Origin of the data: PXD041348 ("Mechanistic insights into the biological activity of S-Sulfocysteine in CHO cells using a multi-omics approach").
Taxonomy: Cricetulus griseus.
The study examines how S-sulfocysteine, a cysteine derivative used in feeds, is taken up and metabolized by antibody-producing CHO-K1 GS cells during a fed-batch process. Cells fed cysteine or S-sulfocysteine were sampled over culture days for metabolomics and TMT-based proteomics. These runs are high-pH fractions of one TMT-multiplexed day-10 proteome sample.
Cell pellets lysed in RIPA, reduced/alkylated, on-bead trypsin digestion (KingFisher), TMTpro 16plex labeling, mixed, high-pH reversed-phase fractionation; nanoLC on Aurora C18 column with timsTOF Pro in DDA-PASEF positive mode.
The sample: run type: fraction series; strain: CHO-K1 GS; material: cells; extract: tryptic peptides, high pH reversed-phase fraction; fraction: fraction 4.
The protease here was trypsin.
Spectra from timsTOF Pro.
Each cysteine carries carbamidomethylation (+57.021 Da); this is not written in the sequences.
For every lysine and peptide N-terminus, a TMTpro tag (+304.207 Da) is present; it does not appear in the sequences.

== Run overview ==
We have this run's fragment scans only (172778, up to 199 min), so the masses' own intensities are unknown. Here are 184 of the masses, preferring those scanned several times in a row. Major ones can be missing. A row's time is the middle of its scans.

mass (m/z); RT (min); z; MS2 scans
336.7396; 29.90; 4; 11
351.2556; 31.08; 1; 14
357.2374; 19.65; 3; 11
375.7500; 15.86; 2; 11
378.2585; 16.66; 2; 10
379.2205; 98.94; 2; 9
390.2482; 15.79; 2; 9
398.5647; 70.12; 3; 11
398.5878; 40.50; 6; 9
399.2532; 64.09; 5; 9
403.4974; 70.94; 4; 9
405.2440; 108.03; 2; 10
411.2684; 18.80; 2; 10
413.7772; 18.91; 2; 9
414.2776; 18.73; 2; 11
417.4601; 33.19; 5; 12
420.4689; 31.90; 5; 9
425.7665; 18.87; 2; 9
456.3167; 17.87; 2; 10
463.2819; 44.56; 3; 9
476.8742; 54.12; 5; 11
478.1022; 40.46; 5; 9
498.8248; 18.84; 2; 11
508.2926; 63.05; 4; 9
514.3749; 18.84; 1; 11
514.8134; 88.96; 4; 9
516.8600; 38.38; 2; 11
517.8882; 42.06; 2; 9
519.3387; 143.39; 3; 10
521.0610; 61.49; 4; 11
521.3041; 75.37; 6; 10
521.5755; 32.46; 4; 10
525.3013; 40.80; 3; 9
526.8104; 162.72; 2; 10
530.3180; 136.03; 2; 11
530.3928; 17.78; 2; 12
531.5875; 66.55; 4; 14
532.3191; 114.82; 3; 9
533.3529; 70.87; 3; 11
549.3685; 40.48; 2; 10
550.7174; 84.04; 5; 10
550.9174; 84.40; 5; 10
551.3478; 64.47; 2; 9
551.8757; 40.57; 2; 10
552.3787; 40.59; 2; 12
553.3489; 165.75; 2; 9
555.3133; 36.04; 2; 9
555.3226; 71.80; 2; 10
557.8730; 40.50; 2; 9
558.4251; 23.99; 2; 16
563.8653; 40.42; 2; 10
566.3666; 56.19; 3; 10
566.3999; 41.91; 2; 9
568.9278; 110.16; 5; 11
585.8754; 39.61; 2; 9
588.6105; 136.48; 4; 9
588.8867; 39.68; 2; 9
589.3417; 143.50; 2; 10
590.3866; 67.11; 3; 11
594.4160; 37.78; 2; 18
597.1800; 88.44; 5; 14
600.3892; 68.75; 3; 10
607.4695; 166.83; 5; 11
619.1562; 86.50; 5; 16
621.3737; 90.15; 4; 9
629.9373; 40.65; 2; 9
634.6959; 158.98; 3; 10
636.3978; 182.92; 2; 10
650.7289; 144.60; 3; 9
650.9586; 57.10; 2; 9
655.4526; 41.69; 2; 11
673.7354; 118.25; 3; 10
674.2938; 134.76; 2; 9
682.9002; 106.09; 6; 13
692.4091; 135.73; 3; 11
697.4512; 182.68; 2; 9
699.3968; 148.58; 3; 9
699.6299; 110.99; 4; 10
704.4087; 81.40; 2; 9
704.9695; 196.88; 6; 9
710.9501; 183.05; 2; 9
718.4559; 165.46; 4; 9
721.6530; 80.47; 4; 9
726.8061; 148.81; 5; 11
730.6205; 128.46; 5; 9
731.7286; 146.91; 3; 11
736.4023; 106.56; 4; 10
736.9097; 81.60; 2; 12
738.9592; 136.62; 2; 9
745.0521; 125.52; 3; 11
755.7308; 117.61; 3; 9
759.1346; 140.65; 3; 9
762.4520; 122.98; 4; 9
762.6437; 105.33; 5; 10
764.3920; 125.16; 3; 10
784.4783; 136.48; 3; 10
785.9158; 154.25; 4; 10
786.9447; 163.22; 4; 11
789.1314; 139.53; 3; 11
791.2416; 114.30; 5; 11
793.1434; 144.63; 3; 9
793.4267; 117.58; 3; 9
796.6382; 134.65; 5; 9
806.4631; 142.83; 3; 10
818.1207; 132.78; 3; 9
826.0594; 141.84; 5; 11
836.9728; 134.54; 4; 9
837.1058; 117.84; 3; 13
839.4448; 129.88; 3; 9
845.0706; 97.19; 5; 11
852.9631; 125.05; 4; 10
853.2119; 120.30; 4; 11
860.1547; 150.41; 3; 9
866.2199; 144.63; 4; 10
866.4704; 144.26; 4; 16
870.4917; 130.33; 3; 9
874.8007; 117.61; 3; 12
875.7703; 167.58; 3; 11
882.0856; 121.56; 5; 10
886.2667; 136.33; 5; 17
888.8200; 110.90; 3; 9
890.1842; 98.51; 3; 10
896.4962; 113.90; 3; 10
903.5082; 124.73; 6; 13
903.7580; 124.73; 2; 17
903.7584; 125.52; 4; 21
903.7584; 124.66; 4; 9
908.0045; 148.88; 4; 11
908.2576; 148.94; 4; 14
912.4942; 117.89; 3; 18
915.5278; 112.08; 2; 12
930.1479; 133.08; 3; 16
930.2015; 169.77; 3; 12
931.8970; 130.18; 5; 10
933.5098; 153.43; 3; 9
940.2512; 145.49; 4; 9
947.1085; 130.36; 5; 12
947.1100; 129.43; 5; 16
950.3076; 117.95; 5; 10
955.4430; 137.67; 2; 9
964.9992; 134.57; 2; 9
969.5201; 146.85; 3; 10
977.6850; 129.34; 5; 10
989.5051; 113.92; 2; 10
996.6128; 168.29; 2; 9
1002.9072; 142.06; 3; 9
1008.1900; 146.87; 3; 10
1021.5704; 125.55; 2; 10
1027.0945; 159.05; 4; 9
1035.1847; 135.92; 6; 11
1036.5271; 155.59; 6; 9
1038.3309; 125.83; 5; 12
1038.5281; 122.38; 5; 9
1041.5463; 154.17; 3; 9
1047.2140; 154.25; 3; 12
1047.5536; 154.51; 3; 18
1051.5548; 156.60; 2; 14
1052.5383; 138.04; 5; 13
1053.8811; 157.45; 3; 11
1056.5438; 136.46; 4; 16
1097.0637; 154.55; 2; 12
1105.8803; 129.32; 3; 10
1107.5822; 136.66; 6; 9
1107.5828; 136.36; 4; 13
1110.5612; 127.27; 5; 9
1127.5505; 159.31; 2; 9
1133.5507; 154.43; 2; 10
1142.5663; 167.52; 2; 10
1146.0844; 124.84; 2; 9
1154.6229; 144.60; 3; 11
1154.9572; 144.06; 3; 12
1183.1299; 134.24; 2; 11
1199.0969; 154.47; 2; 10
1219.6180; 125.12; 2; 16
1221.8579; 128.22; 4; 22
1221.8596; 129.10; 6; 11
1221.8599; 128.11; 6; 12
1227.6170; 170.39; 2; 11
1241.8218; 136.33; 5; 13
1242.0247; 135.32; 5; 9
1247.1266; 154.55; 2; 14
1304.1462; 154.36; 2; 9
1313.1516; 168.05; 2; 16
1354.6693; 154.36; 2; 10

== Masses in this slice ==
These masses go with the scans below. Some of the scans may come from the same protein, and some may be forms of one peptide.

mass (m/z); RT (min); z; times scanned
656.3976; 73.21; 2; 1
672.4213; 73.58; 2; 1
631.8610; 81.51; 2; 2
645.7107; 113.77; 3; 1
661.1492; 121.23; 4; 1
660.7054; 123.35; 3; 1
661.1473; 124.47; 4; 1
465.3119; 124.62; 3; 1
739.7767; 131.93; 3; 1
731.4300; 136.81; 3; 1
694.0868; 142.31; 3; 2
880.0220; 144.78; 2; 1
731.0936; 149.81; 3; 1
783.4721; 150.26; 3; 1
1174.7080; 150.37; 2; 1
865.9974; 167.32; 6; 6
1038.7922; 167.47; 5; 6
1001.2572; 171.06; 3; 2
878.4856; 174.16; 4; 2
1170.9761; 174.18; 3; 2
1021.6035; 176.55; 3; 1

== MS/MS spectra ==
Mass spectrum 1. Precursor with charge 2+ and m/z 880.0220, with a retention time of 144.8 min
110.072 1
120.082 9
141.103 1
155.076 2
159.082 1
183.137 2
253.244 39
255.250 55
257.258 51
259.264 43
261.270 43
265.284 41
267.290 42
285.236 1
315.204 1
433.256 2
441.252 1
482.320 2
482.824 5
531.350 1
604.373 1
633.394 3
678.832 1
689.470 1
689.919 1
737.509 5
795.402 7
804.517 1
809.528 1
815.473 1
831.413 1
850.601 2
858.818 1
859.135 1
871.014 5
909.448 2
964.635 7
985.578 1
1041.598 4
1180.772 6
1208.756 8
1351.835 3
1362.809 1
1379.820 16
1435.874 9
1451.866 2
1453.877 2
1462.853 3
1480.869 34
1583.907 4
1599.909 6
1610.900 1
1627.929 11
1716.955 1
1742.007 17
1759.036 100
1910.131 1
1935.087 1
Explained peaks:
795.40,y(7)
909.45,y(8) +N
737.51,b(1) +K
850.60,b(2) +L
964.64,b(3) +N
1208.76,b(5) +PF
633.39,b(6)++ +G
1379.82,b(7) +N
1480.87,b(8) +T
1627.93,b(9) +F
1362.81,b(7)-NH3
1462.85,b(8)-H2O
1610.90,b(9)-NH3
1351.84,a(7)
871.01,p-H2O++
1759.04,p
120.08,Imm-F
Possible identities:
* KLNPFGNTFL | 0.99
Protein: EH domain-containing protein 2 isoform X2 (LOC100764187, A0A8C2QKU1)

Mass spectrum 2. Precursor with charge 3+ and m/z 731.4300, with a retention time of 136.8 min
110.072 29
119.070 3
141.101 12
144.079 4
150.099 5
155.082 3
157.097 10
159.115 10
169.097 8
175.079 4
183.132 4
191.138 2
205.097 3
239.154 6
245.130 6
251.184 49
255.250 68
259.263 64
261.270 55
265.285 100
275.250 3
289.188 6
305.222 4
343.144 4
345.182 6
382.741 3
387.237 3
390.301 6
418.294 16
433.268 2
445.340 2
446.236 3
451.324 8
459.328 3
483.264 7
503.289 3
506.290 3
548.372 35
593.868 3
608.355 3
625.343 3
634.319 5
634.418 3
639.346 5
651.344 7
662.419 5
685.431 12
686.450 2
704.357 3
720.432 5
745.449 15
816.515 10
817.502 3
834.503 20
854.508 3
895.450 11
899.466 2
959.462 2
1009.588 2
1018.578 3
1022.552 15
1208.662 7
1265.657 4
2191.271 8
Explained peaks:
451.32,y(1) +K
548.37,y(2) +P
685.43,y(3) +H
418.29,b(1) +L
662.42,b(3) +PF
834.50,b(5) +TA
1208.66,b(9)
745.45,b(4)-H2O
390.30,a(1)
634.42,a(3)
110.07,Imm-H
Possible identities:
* LPFTAMGVSSVIHPK | 0.99
Protein: Oxygen-dependent coproporphyrinogen-III oxidase, mitochondrial (Cpox, A0A8C2M310)

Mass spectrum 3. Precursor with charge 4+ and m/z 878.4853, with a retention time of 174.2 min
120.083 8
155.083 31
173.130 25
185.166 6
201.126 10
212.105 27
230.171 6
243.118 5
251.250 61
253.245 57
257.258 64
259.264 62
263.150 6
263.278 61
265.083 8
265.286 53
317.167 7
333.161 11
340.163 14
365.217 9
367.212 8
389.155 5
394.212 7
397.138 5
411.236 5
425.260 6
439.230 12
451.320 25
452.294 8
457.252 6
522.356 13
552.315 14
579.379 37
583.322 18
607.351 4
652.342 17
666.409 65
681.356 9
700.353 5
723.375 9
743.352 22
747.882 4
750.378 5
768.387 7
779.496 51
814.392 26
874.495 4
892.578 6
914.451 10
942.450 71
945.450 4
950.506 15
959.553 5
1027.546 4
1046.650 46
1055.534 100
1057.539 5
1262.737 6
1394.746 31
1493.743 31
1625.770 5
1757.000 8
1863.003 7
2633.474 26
Explained peaks:
451.32,y(1) +K
522.36,y(2) +A
579.38,y(3) +G
666.41,y(4) +S
779.50,y(5) +L
892.58,y(6) +I
1046.65,y(8) +PG
1262.74,y(10) +DT
583.32,b(2) +FM
743.35,b(3) +C
814.39,b(4) +A
942.45,b(5) +Q
1055.53,b(6) +L
1493.74,b(10)
914.45,a(5)
155.08,int. PG
212.11,int. PN
340.16,int. PNQ
439.23,int. PNQV
552.32,int. PNQVL
681.36,int. PNQVLE
120.08,Imm-F
Possible identities:
* FMCAQLPNQVLESISIIDTPGILSGAK | 0.99
Protein: EH domain-containing protein 2 isoform X2 (LOC100764187, A0A8C2QKU1)

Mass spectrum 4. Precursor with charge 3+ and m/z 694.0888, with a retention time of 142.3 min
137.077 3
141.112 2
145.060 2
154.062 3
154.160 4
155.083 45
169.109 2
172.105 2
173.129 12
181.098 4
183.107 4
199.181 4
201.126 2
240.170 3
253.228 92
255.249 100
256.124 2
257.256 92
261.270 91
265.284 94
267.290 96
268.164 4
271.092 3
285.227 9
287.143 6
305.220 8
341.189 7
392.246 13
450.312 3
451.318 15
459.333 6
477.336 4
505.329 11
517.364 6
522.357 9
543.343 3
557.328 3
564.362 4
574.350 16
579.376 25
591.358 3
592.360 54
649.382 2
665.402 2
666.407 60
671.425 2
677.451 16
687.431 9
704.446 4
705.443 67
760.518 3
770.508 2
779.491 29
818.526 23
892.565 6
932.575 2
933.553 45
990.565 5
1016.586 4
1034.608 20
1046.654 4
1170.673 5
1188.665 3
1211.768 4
Against scan 3, the neutral mass is about 1430.67 Da lighter. Recurring here: that scan's y(1), y(2), y(3), y(4), y(5) and y(8).
Explained peaks:
451.32,y(1) +K
522.36,y(2) +A
579.38,y(3) +G
666.41,y(4) +S
779.49,y(5) +L
1046.65,y(8) +PGI
574.35,y(9)++ +T
392.25,b(1) +S
505.33,b(2) +I
592.36,b(3) +S
705.44,b(4) +I
818.53,b(5) +I
933.55,b(6) +D
1034.61,b(7) +T
1188.67,b(9) +PG
649.38,y(4)-NH3
932.58,y(7)-NH3
687.43,b(4)-H2O
1016.59,b(7)-H2O
1170.67,b(9)-H2O
477.34,a(2)
564.36,a(3)
677.45,a(4)
268.16,int. PGI
Possible identities:
* SISIIDTPGILSGAK | 0.99
Protein: EH domain-containing protein 2 isoform X2 (LOC100764187, A0A8C2QKU1)

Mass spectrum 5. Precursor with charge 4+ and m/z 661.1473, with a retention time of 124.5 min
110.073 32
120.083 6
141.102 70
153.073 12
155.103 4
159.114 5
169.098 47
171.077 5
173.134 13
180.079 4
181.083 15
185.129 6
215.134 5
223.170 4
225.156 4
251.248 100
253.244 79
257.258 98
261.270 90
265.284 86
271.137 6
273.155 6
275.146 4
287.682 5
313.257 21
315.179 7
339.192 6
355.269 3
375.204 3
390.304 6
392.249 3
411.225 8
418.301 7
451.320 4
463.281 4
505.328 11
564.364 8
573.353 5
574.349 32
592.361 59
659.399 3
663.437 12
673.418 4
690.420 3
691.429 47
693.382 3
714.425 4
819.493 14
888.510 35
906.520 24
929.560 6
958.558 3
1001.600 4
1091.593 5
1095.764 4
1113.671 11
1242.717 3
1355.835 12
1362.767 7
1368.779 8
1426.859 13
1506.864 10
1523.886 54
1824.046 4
Explained peaks:
451.32,y(1) +K
929.56,y(5)
1113.67,y(7) +IA
1242.72,y(8) +E
1355.84,y(9) +L
1426.86,y(10) +A
1523.89,y(11) +P
418.30,b(1) +I
505.33,b(2) +S
592.36,b(3) +S
691.43,b(4) +V
819.49,b(5) +Q
906.52,b(6) +S
1506.86,y(11)-NH3
574.35,b(3)-H2O
673.42,b(4)-H2O
888.51,b(6)-H2O
1001.60,b(7)-H2O
390.30,a(1)
564.36,a(3)
663.44,a(4)
411.23,int. PALE
110.07,Imm-H
Possible identities:
* ISSVQSIVPALEIANAHRK | 0.99
Protein: 60 kDa heat shock protein, mitochondrial (HSPD1, P18687)

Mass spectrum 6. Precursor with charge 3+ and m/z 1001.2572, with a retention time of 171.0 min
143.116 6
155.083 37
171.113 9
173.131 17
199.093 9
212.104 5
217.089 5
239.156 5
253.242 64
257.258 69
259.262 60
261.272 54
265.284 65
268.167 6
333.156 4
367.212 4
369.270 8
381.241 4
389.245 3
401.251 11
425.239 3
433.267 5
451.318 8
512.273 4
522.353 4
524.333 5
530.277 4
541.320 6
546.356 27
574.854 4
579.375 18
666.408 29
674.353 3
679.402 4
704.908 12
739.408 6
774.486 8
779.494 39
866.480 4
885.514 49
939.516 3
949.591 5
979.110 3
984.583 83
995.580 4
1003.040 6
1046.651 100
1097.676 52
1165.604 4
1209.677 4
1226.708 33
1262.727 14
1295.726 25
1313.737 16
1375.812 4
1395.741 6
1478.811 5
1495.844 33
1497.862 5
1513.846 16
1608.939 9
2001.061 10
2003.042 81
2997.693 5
Against scan 3, the neutral mass is about 509.16 Da lighter. Recurring here: scan 3's y(1), y(2), y(3), y(4), y(5), y(8) and y(10). Moved by the same mass: scan 3's b(10) to 984.58 (b(6) here).
Explained peaks:
451.32,y(1) +K
522.35,y(2) +A
579.38,y(3) +G
666.41,y(4) +S
779.49,y(5) +L
949.59,y(7) +GI
1046.65,y(8) +P
1262.73,y(10) +DT
1375.81,y(11) +I
433.27,b(1) +Q
546.36,b(2) +L
885.51,b(5) +PNQ
984.58,b(6) +V
1097.68,b(7) +L
1226.71,b(8) +E
1313.74,b(9) +S
1513.85,b(11) +IS
381.24,y(5)-H2O++
679.40,y(11)-H2O++
1209.68,b(8)-NH3
1295.73,b(9)-H2O
1495.84,b(11)-H2O
1608.94,b(12)-H2O
995.58,p-NH3+++
143.12,int. GI-CO
155.08,int. PG
171.11,int. GI
212.10,int. PN
268.17,int. PGI
Possible identities:
* QLPNQVLESISIIDTPGILSGAK | 0.99
Protein: EH domain-containing protein 2 isoform X2 (LOC100764187, A0A8C2QKU1)

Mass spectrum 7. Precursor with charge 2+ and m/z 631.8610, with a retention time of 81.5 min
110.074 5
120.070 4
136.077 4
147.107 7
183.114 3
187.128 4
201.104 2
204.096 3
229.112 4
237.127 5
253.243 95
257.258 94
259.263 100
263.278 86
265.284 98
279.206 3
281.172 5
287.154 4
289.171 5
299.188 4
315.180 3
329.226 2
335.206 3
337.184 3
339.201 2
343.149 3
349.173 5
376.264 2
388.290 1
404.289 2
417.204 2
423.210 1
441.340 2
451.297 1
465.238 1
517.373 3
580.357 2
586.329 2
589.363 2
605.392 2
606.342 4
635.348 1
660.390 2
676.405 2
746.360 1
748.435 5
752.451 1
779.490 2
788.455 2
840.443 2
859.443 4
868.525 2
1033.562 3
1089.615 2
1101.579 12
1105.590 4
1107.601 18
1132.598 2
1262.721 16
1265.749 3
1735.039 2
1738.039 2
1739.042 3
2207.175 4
Explained peaks:
586.33,y(6)
746.36,y(7) +C
859.44,y(8) +L
404.29,b(1) +V
517.37,b(2) +L
748.44,b(4) +CA
1262.72,p
Possible identities:
* VLCAVSGPR | 0.55
Protein: Exosome complex component MTR3 (Exosc6, A0A8C2LEA3), if the peptide is right

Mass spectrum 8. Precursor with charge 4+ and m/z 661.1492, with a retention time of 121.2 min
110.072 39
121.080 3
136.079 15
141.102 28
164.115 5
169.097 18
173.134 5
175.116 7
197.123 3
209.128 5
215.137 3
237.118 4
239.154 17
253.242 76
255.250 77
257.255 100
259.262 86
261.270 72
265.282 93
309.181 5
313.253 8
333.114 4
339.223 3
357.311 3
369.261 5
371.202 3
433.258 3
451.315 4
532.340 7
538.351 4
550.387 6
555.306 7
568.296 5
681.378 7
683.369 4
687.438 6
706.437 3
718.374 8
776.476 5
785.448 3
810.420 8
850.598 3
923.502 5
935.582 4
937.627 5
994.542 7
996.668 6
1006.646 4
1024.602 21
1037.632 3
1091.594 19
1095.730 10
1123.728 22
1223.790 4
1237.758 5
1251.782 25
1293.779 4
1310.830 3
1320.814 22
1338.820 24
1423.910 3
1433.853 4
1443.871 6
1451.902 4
Explained peaks:
175.12,y(1) +R
568.30,y(5)
681.38,y(6) +I
810.42,y(7) +E
923.50,y(8) +L
994.54,y(9) +A
1091.59,y(10) +P
369.26,b(1)++ +K
850.60,b(2) +I
937.63,b(3) +S
1123.73,b(5) +SV
1251.78,b(6) +Q
1338.82,b(7) +S
1451.90,b(8) +I
1037.63,b(14)++
1006.65,b(4)-H2O
1320.81,b(7)-H2O
1095.73,a(5)
1223.79,a(6)
1310.83,a(7)
1423.91,a(8)
110.07,Imm-H
Possible identities:
* KISSVQSIVPALEIANAHR | 0.99
Protein: 60 kDa heat shock protein, mitochondrial (HSPD1, P18687)

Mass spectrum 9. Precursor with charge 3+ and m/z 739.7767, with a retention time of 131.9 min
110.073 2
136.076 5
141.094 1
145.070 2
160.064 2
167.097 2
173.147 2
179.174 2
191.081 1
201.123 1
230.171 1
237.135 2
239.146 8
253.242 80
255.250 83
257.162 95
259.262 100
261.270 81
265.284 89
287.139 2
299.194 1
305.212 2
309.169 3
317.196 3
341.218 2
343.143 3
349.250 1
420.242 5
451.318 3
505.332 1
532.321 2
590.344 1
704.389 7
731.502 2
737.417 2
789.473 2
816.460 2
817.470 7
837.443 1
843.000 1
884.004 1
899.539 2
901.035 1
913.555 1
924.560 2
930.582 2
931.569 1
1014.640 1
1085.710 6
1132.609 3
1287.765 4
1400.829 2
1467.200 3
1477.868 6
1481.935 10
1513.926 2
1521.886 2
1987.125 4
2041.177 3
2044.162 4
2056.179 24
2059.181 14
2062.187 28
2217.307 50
Explained peaks:
451.32,y(1) +K
1085.71,y(4) +AMK
1287.77,y(6) +SD
1400.83,y(7) +I
1513.93,y(8) +I
843.00,y(10)++ +GN
899.54,y(11)++ +I
420.24,b(1) +D
590.34,b(3) +IG
704.39,b(4) +N
817.47,b(5) +I
1132.61,b(8) +ISD
884.00,b(11)++ +AMK
505.33,a(2)
789.47,a(5)
2217.31,p
305.21,intact tag
Possible identities:
* DIGNIISDAMKK | 0.90
Protein: 60 kDa heat shock protein, mitochondrial (HSPD1, P18687)

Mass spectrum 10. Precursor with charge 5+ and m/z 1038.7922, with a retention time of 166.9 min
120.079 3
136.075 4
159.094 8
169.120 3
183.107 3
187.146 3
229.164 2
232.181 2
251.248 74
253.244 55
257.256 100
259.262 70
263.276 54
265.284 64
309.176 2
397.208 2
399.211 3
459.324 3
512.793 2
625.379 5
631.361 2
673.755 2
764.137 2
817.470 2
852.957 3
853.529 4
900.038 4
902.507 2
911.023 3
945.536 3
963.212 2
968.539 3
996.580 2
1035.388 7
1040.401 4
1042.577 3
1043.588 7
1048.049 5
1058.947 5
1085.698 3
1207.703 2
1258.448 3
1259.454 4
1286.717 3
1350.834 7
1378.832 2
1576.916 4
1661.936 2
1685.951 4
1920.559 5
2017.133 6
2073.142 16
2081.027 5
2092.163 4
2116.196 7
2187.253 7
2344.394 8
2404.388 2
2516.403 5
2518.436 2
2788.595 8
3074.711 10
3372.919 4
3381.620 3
Explained peaks:
2344.39,y(13)
2516.40,y(15) +GD
1920.56,y(28)++
1350.83,b(7)
1576.92,b(9) +PE
945.54,b(12)++ +EIA
1286.72,y(6)-NH3
1035.39,p-NH3^5
Possible identities:
* QSKPVTTPEEIAQVATISANGDKDIGN(-nh3)IISDAM(ox)KK | 0.20
* QSKPVTTPEEIAQVATISAN(-nh3)GDKDIGNIISDAM(ox)KK | 0.05
These differ only in where the modification sits.
Protein: 60 kDa heat shock protein, mitochondrial (HSPD1, P18687), if the peptide is right

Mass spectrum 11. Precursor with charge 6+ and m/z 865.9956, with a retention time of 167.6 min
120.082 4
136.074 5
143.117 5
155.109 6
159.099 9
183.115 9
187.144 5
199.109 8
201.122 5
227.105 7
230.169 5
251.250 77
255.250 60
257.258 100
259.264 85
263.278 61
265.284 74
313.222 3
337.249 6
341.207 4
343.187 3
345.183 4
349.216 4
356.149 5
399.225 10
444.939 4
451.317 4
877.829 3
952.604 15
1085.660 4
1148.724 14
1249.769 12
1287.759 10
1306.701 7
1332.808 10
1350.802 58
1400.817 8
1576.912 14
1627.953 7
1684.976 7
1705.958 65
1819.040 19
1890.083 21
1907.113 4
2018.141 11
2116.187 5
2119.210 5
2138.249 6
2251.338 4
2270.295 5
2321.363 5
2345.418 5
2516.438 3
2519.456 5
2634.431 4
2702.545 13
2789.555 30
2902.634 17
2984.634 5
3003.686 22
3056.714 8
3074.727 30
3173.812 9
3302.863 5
Compared with scan 9, this peptide measures about 2973.62 Da heavier. The peaks in common include that scan's y(1), y(6) and y(7).
Explained peaks:
451.32,y(1) +K
1287.76,y(6)
1400.82,y(7) +I
1627.95,y(9) +NI
1684.98,y(10) +G
2345.42,y(13) +KDI
877.83,y(16)+++ +NGD
2702.55,y(17) +A
2789.56,y(18) +S
2902.63,y(19) +I
3003.69,y(20) +T
3074.73,y(21) +A
3173.81,y(22) +V
952.60,b(3) +QSK
1148.72,b(5) +PV
1249.77,b(6) +T
1350.80,b(7) +T
1576.91,b(9) +PE
1705.96,b(10) +E
1819.04,b(11) +I
1890.08,b(12) +A
2018.14,b(13) +Q
3056.71,y(21)-H2O
1332.81,b(7)-H2O
399.23,int. PVTT
Possible identities:
* QSKPVTTPEEIAQVATISANGDKDIGNIISDAMKK | 0.99
Protein: 60 kDa heat shock protein, mitochondrial (HSPD1, P18687)

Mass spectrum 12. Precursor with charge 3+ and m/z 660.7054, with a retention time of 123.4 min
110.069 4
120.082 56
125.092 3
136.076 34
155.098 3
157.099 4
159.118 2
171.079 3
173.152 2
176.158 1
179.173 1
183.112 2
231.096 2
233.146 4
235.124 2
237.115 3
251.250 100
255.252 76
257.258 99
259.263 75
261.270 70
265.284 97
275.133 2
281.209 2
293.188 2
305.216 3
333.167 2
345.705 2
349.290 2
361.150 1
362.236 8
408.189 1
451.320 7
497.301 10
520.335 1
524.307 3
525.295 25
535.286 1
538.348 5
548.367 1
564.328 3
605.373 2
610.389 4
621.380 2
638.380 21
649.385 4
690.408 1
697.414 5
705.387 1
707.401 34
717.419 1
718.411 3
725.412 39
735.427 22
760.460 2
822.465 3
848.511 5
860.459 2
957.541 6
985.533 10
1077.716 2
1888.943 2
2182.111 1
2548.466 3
Explained peaks:
451.32,y(1) +K
538.35,y(2) +S
621.38,y(3) +T(-h2o)
735.43,y(4) +N
848.51,y(5) +I
362.24,b(1) +G
525.30,b(2) +Y
638.38,b(3) +I
725.41,b(4) +S
822.47,b(5) +P
985.53,b(6) +Y
520.34,y(2)-H2O
717.42,y(4)-H2O
718.41,y(4)-NH3
707.40,b(4)-H2O
497.30,a(2)
610.39,a(3)
697.41,a(4)
408.19,int. PYF
120.08,Imm-F
136.08,Imm-Y
Possible identities:
* GYISPYFINT(-h2o)SK | 0.85
Protein: 60 kDa heat shock protein, mitochondrial (HSPD1, P18687)

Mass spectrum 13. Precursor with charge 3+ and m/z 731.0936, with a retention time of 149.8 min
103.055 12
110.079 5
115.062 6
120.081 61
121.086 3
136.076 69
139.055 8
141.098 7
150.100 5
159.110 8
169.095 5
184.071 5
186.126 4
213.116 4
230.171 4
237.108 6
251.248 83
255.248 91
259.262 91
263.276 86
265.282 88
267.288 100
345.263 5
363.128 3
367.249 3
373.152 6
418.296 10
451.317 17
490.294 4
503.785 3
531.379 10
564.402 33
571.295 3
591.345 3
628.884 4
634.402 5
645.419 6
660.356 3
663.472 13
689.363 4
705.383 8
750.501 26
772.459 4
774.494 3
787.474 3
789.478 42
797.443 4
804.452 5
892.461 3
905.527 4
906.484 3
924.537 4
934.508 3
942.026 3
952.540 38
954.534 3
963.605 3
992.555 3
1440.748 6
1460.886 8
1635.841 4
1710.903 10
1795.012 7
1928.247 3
Explained peaks:
451.32,y(1) +K
564.40,y(2) +L
663.47,y(3) +V
750.50,y(4) +S
963.61,y(6) +NV
418.30,b(1) +L
531.38,b(2) +L
645.42,b(3) +N
789.48,b(5) +SG
952.54,b(6) +Y
772.46,b(5)-NH3
924.54,a(6)
120.08,Imm-F
136.08,Imm-Y
121.09,Imm-F 13C
Possible identities:
* LLNSGYFENVSVLK | 0.99
Protein: Caprin-2 (Caprin2, A0A8C2QCQ3)

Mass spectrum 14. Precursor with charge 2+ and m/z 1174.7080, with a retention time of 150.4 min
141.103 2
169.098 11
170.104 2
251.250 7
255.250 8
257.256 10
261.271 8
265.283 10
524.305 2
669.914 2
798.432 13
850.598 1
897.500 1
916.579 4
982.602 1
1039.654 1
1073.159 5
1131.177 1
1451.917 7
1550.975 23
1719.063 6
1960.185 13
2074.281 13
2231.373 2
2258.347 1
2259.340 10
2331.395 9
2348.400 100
Relative to scan 8, the neutral mass is about 293.17 Da lighter. Shared peaks include that scan's b(2) and b(8). Shifted by that mass: scan 8's y(10) to 798.43 (y(8) here).
Explained peaks:
798.43,y(8)
897.50,y(9) +V
850.60,b(2) +KI
1451.92,b(8)
1550.98,b(9) +V
1719.06,b(11) +PA
916.58,b(12)++ +L
2074.28,b(14) +EI
1073.16,b(15)++ +A
2259.34,b(16) +N
2348.40,p
524.31,int. PALEI
Possible identities:
* KISSVQSIVPALEIANA | 0.99
Protein: 60 kDa heat shock protein, mitochondrial (HSPD1, P18687)

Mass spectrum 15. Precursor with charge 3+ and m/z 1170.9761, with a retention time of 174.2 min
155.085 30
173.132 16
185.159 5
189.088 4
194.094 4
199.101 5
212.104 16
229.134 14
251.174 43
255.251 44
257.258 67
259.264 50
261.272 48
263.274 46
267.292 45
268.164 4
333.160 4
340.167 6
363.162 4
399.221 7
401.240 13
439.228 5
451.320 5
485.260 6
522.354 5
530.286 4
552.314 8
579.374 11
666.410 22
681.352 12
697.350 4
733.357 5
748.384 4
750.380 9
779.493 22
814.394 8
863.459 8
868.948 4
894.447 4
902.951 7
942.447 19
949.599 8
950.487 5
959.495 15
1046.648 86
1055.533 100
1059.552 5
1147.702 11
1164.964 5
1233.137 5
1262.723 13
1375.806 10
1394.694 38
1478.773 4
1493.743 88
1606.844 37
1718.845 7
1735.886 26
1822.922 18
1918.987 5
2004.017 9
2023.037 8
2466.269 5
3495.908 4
The same neutral mass as scan 3, in a different charge state and at about the same time. The peaks in common include that scan's b(10), y(1), y(2), y(3), y(4), y(5), y(8) and y(10).
Explained peaks:
451.32,y(1) +K
522.35,y(2) +A
579.37,y(3) +G
666.41,y(4) +S
779.49,y(5) +L
949.60,y(7) +GI
1046.65,y(8) +P
1147.70,y(9) +T
1262.72,y(10) +D
1375.81,y(11) +I
814.39,b(4)
942.45,b(5) +Q
1055.53,b(6) +L
1394.69,b(9) +PNQ
1493.74,b(10) +V
1606.84,b(11) +L
1735.89,b(12) +E
1822.92,b(13) +S
2023.04,b(15) +IS
1718.85,b(12)-NH3
1918.99,b(14)-NH3
1164.96,p-H2O+++
212.10,int. PN
268.16,int. PGI
401.24,int. SISI
439.23,int. PNQV
552.31,int. PNQVL
681.35,int. PNQVLE
Possible identities:
* FMCAQLPNQVLESISIIDTPGILSGAK | 0.99
Protein: EH domain-containing protein 2 isoform X2 (LOC100764187, A0A8C2QKU1)

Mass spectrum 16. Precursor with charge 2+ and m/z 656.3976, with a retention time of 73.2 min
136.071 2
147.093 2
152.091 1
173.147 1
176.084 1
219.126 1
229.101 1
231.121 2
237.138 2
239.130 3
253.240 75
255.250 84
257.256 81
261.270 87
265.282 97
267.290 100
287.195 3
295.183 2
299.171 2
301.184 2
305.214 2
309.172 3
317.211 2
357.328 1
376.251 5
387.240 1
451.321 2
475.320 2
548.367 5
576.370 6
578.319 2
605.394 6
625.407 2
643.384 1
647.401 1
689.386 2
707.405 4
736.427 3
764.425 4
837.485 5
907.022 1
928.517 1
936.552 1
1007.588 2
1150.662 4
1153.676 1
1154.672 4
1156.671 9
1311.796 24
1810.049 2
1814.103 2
Explained peaks:
451.32,y(1) +K
548.37,y(2) +P
605.39,y(3) +G
736.43,y(4) +M
837.49,y(5) +T
936.55,y(6) +V
376.25,b(1) +A
475.32,b(2) +V
576.37,b(3) +T
707.41,b(4) +M
764.43,b(5) +G
689.39,b(4)-H2O
647.40,p-H2O++
1311.80,p
305.21,intact tag
Possible identities:
* AVTMGPK | 0.90
Protein: 60 kDa heat shock protein, mitochondrial (HSPD1, P18687)

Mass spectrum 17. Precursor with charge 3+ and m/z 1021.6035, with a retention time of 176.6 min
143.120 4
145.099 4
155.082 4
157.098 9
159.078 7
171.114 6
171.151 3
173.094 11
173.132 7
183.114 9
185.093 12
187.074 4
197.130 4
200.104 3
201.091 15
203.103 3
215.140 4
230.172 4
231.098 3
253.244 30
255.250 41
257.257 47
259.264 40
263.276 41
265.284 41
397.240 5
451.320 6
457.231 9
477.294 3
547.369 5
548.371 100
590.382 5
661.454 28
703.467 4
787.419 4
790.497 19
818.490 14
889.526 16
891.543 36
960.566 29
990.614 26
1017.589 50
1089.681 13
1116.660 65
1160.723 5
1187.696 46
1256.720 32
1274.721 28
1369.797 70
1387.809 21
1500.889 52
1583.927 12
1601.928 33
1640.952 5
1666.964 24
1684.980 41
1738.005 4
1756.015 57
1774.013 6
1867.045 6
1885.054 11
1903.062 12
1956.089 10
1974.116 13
Explained peaks:
451.32,y(1) +K
548.37,y(2) +P
661.45,y(3) +I
790.50,y(4) +E
891.54,y(5) +T
990.61,y(6) +V
1089.68,y(7) +V
1160.72,y(8) +A
477.29,b(2) +TA
590.38,b(3) +L
703.47,b(4) +L
818.49,b(5) +D
889.53,b(6) +A
960.57,b(7) +A
1017.59,b(8) +G
1116.66,b(9) +V
1187.70,b(10) +A
1274.72,b(11) +S
1387.81,b(12) +L
1500.89,b(13) +L
1601.93,b(14) +T
1774.01,b(16) +TA
1903.06,b(17) +E
1974.12,b(18) +A
1256.72,b(11)-H2O
1369.80,b(12)-H2O
1583.93,b(14)-H2O
1684.98,b(15)-H2O
1756.02,b(16)-H2O
1885.05,b(17)-H2O
1956.09,b(18)-H2O
157.10,int. GV
171.11,int. VA
185.09,int. TT-H2O
197.13,int. LT-H2O
200.10,int. AAG
203.10,int. TT
215.14,int. LT
231.10,int. TE
Possible identities:
* TALLDAAGVASLLTTAEAVVTEIPK | 0.99
Protein: 60 kDa heat shock protein, mitochondrial (HSPD1, P18687)

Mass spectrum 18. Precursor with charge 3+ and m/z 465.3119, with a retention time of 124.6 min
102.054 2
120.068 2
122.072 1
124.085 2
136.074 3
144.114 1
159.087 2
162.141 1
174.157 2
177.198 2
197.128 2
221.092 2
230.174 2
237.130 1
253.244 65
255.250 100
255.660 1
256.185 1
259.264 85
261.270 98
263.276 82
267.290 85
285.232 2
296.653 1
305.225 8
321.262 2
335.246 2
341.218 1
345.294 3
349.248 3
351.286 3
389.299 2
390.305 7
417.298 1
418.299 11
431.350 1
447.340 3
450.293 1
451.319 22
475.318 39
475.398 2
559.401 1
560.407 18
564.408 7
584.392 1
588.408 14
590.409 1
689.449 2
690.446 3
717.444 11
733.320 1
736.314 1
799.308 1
Explained peaks:
451.32,y(1) +K
564.41,y(2) +I
418.30,b(1) +I
475.32,b(2) +G
588.41,b(3) +I
717.44,b(4) +E
390.31,a(1)
560.41,a(3)
689.45,a(4)
102.05,Imm-E
Possible identities:
* IGIEIIK | 0.98
Protein: 60 kDa heat shock protein, mitochondrial (HSPD1, P18687)

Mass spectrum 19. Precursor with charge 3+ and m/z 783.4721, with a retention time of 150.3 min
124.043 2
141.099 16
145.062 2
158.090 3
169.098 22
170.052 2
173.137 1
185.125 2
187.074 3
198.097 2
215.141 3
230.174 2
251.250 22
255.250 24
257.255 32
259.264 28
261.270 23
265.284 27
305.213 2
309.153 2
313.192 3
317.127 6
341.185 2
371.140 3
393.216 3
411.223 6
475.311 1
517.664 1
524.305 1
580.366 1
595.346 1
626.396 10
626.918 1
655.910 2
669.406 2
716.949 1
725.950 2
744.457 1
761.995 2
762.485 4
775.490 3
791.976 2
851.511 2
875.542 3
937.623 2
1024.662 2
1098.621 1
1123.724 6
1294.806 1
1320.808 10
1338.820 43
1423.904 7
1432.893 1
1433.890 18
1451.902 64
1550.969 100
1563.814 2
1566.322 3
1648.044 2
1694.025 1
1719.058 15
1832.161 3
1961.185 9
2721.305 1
Same neutral mass as scan 14, in a different charge state and at about the same time. The peaks in common include that scan's b(8), b(9) and b(11).
Explained peaks:
937.62,b(3) +KIS
1024.66,b(4) +S
1123.72,b(5) +V
626.40,b(6)++ +Q
1338.82,b(7) +S
1451.90,b(8) +I
1550.97,b(9) +V
1719.06,b(11) +PA
1961.19,b(13) +LE
1320.81,b(7)-H2O
1433.89,b(8)-H2O
1423.90,a(8)
169.10,int. PA
411.22,int. PALE
524.31,int. PALEI
595.35,int. PALEIA
305.21,intact tag
Possible identities:
* KISSVQSIVPALEIANA | 0.99
Protein: 60 kDa heat shock protein, mitochondrial (HSPD1, P18687)

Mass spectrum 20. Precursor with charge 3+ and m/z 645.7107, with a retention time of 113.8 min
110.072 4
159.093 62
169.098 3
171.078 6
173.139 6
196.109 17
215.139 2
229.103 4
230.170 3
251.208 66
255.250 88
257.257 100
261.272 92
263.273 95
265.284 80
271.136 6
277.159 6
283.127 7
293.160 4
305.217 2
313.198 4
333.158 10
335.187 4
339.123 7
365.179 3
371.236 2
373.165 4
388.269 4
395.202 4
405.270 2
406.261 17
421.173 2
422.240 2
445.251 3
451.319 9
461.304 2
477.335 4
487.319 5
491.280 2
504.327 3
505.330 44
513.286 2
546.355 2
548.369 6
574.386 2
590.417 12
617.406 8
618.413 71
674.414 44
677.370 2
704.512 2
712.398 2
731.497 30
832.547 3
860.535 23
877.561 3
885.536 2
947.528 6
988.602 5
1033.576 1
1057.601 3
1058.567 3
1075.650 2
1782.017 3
Explained peaks:
451.32,y(1) +K
548.37,y(2) +P
674.41,y(4) +GS(-h2o)
947.53,y(6) +SW
406.26,b(1) +T
505.33,b(2) +V
618.41,b(3) +I
731.50,b(4) +I
860.54,b(5) +E
988.60,b(6) +Q
422.24,y(5)-NH3++
1058.57,y(7)-NH3
487.32,b(2)-H2O
477.34,a(2)
590.42,a(3)
832.55,a(5)
159.09,Imm-W
Possible identities:
* TVIIEQSWGS(-h2o)PK | 0.85
Protein: 60 kDa heat shock protein, mitochondrial (HSPD1, P18687)

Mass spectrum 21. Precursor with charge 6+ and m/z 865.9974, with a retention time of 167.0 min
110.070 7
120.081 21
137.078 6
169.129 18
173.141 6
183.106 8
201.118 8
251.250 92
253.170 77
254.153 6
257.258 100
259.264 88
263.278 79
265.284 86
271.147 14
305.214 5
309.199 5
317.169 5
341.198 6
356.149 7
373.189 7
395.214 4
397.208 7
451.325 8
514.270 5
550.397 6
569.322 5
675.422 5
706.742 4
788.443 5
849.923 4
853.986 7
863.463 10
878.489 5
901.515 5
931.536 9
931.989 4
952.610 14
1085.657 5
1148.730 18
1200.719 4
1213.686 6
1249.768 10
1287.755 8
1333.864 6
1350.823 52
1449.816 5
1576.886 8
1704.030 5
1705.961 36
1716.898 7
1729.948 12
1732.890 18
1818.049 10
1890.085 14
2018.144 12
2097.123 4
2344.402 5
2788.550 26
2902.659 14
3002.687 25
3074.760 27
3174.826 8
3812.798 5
The same precursor as scan 11. The peaks in common include that scan's b(7), b(10), b(12), b(13), y(1), y(6), y(19) and y(21).
Explained peaks:
451.33,y(1) +K
1200.72,y(5)
1287.76,y(6) +S
901.52,y(17)+++
2902.66,y(19) +IS
3074.76,y(21) +AT
952.61,b(3) +QSK
1148.73,b(5) +PV
1249.77,b(6) +T
1350.82,b(7) +T
1705.96,b(10) +PEE
1890.09,b(12) +IA
2018.14,b(13) +Q
305.21,intact tag
Possible identities:
* QSKPVTTPEEIAQVATISANGDKDIGNIISDAMKK | 0.90
Protein: 60 kDa heat shock protein, mitochondrial (HSPD1, P18687)

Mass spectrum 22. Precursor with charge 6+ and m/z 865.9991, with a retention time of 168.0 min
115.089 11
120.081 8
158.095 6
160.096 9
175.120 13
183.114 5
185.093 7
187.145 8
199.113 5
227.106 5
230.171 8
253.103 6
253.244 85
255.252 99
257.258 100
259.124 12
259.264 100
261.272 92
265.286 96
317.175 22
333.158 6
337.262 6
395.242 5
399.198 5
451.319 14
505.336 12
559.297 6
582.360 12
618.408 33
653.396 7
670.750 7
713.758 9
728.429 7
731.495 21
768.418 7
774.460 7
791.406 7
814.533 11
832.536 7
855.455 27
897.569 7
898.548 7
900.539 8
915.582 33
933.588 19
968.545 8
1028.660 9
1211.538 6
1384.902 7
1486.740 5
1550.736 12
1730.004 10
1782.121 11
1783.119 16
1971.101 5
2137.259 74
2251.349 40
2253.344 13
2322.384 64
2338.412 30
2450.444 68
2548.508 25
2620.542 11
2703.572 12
Explained peaks:
451.32,y(1) +K
582.36,y(2) +M
653.40,y(3) +A
768.42,y(4) +D
855.46,y(5) +S
968.55,y(6) +I
1384.90,b(4)
1783.12,b(8)
2251.35,b(12)
2322.38,b(13) +A
2450.44,b(14) +Q
2620.54,b(16) +VA
832.54,b(7)-H2O++
2703.57,b(17)-H2O
Possible identities:
* KQSKPVTTPEEIAQVATISANGDKDIGNIISDAMK | 0.90
Protein: 60 kDa heat shock protein, mitochondrial (HSPD1, P18687)
Probably mixed in: SLLLTTIPQIGSM(ox)EWSETLR, 3+, precursor 865.80. Ions: y(1) 175.12, b(4) 731.50, y(6) 791.41, b(6) 933.59, y(10) 1211.54

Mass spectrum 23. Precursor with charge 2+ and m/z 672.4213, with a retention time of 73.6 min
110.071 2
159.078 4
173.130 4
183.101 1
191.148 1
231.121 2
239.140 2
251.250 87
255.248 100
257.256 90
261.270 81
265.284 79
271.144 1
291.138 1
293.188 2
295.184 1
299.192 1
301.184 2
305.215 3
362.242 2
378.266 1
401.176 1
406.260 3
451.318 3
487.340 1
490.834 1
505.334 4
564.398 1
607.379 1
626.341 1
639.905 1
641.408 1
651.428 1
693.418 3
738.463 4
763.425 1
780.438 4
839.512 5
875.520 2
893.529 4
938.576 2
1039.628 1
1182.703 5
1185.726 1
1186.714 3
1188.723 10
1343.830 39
Explained peaks:
451.32,y(1) +K
564.40,y(2) +L
651.43,y(3) +S
738.46,y(4) +S
839.51,y(5) +T
938.58,y(6) +V
406.26,b(1) +T
505.33,b(2) +V
693.42,b(4) +TS
780.44,b(5) +S
893.53,b(6) +L
875.52,b(6)-H2O
378.27,a(1)
1343.83,p
305.22,intact tag
Possible identities:
* TVTSSLK | 0.90
Protein: EH domain-containing protein 2 isoform X2 (LOC100764187, A0A8C2QKU1)

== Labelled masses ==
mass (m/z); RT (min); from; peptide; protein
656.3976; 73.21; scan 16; AVTMGPK; HSPD1
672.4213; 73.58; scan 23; TVTSSLK; EH domain-containing protein 2 isoform X2 (A0A8C2QKU1)
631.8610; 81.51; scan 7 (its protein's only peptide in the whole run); VLCAVSGPR (uncertain); Exosc6, if the peptide is right (rests on one peptide)
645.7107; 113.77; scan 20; TVIIEQSWGS(-h2o)PK; HSPD1
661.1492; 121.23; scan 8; KISSVQSIVPALEIANAHR; HSPD1
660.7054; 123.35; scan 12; GYISPYFINT(-h2o)SK; HSPD1
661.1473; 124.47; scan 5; ISSVQSIVPALEIANAHRK; HSPD1
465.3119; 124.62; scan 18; IGIEIIK; HSPD1
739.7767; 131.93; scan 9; DIGNIISDAMKK; HSPD1
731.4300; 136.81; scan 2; LPFTAMGVSSVIHPK; Cpox
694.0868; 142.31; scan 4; SISIIDTPGILSGAK; EH domain-containing protein 2 isoform X2 (A0A8C2QKU1)
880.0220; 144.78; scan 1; KLNPFGNTFL; EH domain-containing protein 2 isoform X2 (A0A8C2QKU1)
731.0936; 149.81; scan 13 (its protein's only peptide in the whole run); LLNSGYFENVSVLK; Caprin2 (rests on one peptide)
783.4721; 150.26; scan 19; KISSVQSIVPALEIANA; HSPD1
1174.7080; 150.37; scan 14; KISSVQSIVPALEIANA; HSPD1
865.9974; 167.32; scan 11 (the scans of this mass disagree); QSKPVTTPEEIAQVATISANGDKDIGNIISDAMKK; HSPD1
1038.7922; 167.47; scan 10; QSKPVTTPEEIAQVATISANGDKDIGN(-nh3)IISDAM(ox)KK (only a guess); HSPD1, if the peptide is right
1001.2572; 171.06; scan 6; QLPNQVLESISIIDTPGILSGAK; EH domain-containing protein 2 isoform X2 (A0A8C2QKU1)
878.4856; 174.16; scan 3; FMCAQLPNQVLESISIIDTPGILSGAK; EH domain-containing protein 2 isoform X2 (A0A8C2QKU1)
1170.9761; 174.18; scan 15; FMCAQLPNQVLESISIIDTPGILSGAK; EH domain-containing protein 2 isoform X2 (A0A8C2QKU1)
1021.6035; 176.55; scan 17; TALLDAAGVASLLTTAEAVVTEIPK; HSPD1

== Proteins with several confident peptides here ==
- Scans 1, 3, 4, 6, 15 and 23: 5 peptides of EH domain-containing protein 2 isoform X2 (LOC100764187, A0A8C2QKU1). These scans cover residues 20-26, 124-133 and 136-162 of its 543 residues.
- Scans 5, 8, 9, 11, 12, 14, 16, 17, 18, 19, 20, 21 and 22: 11 peptides of 60 kDa heat shock protein, mitochondrial (HSPD1, P18687). These scans cover residues 52-58, 61-72, 157-192, 222-233, 250-269, 463-469 and 527-551 of its 573 residues. Scan 10 may belong here too.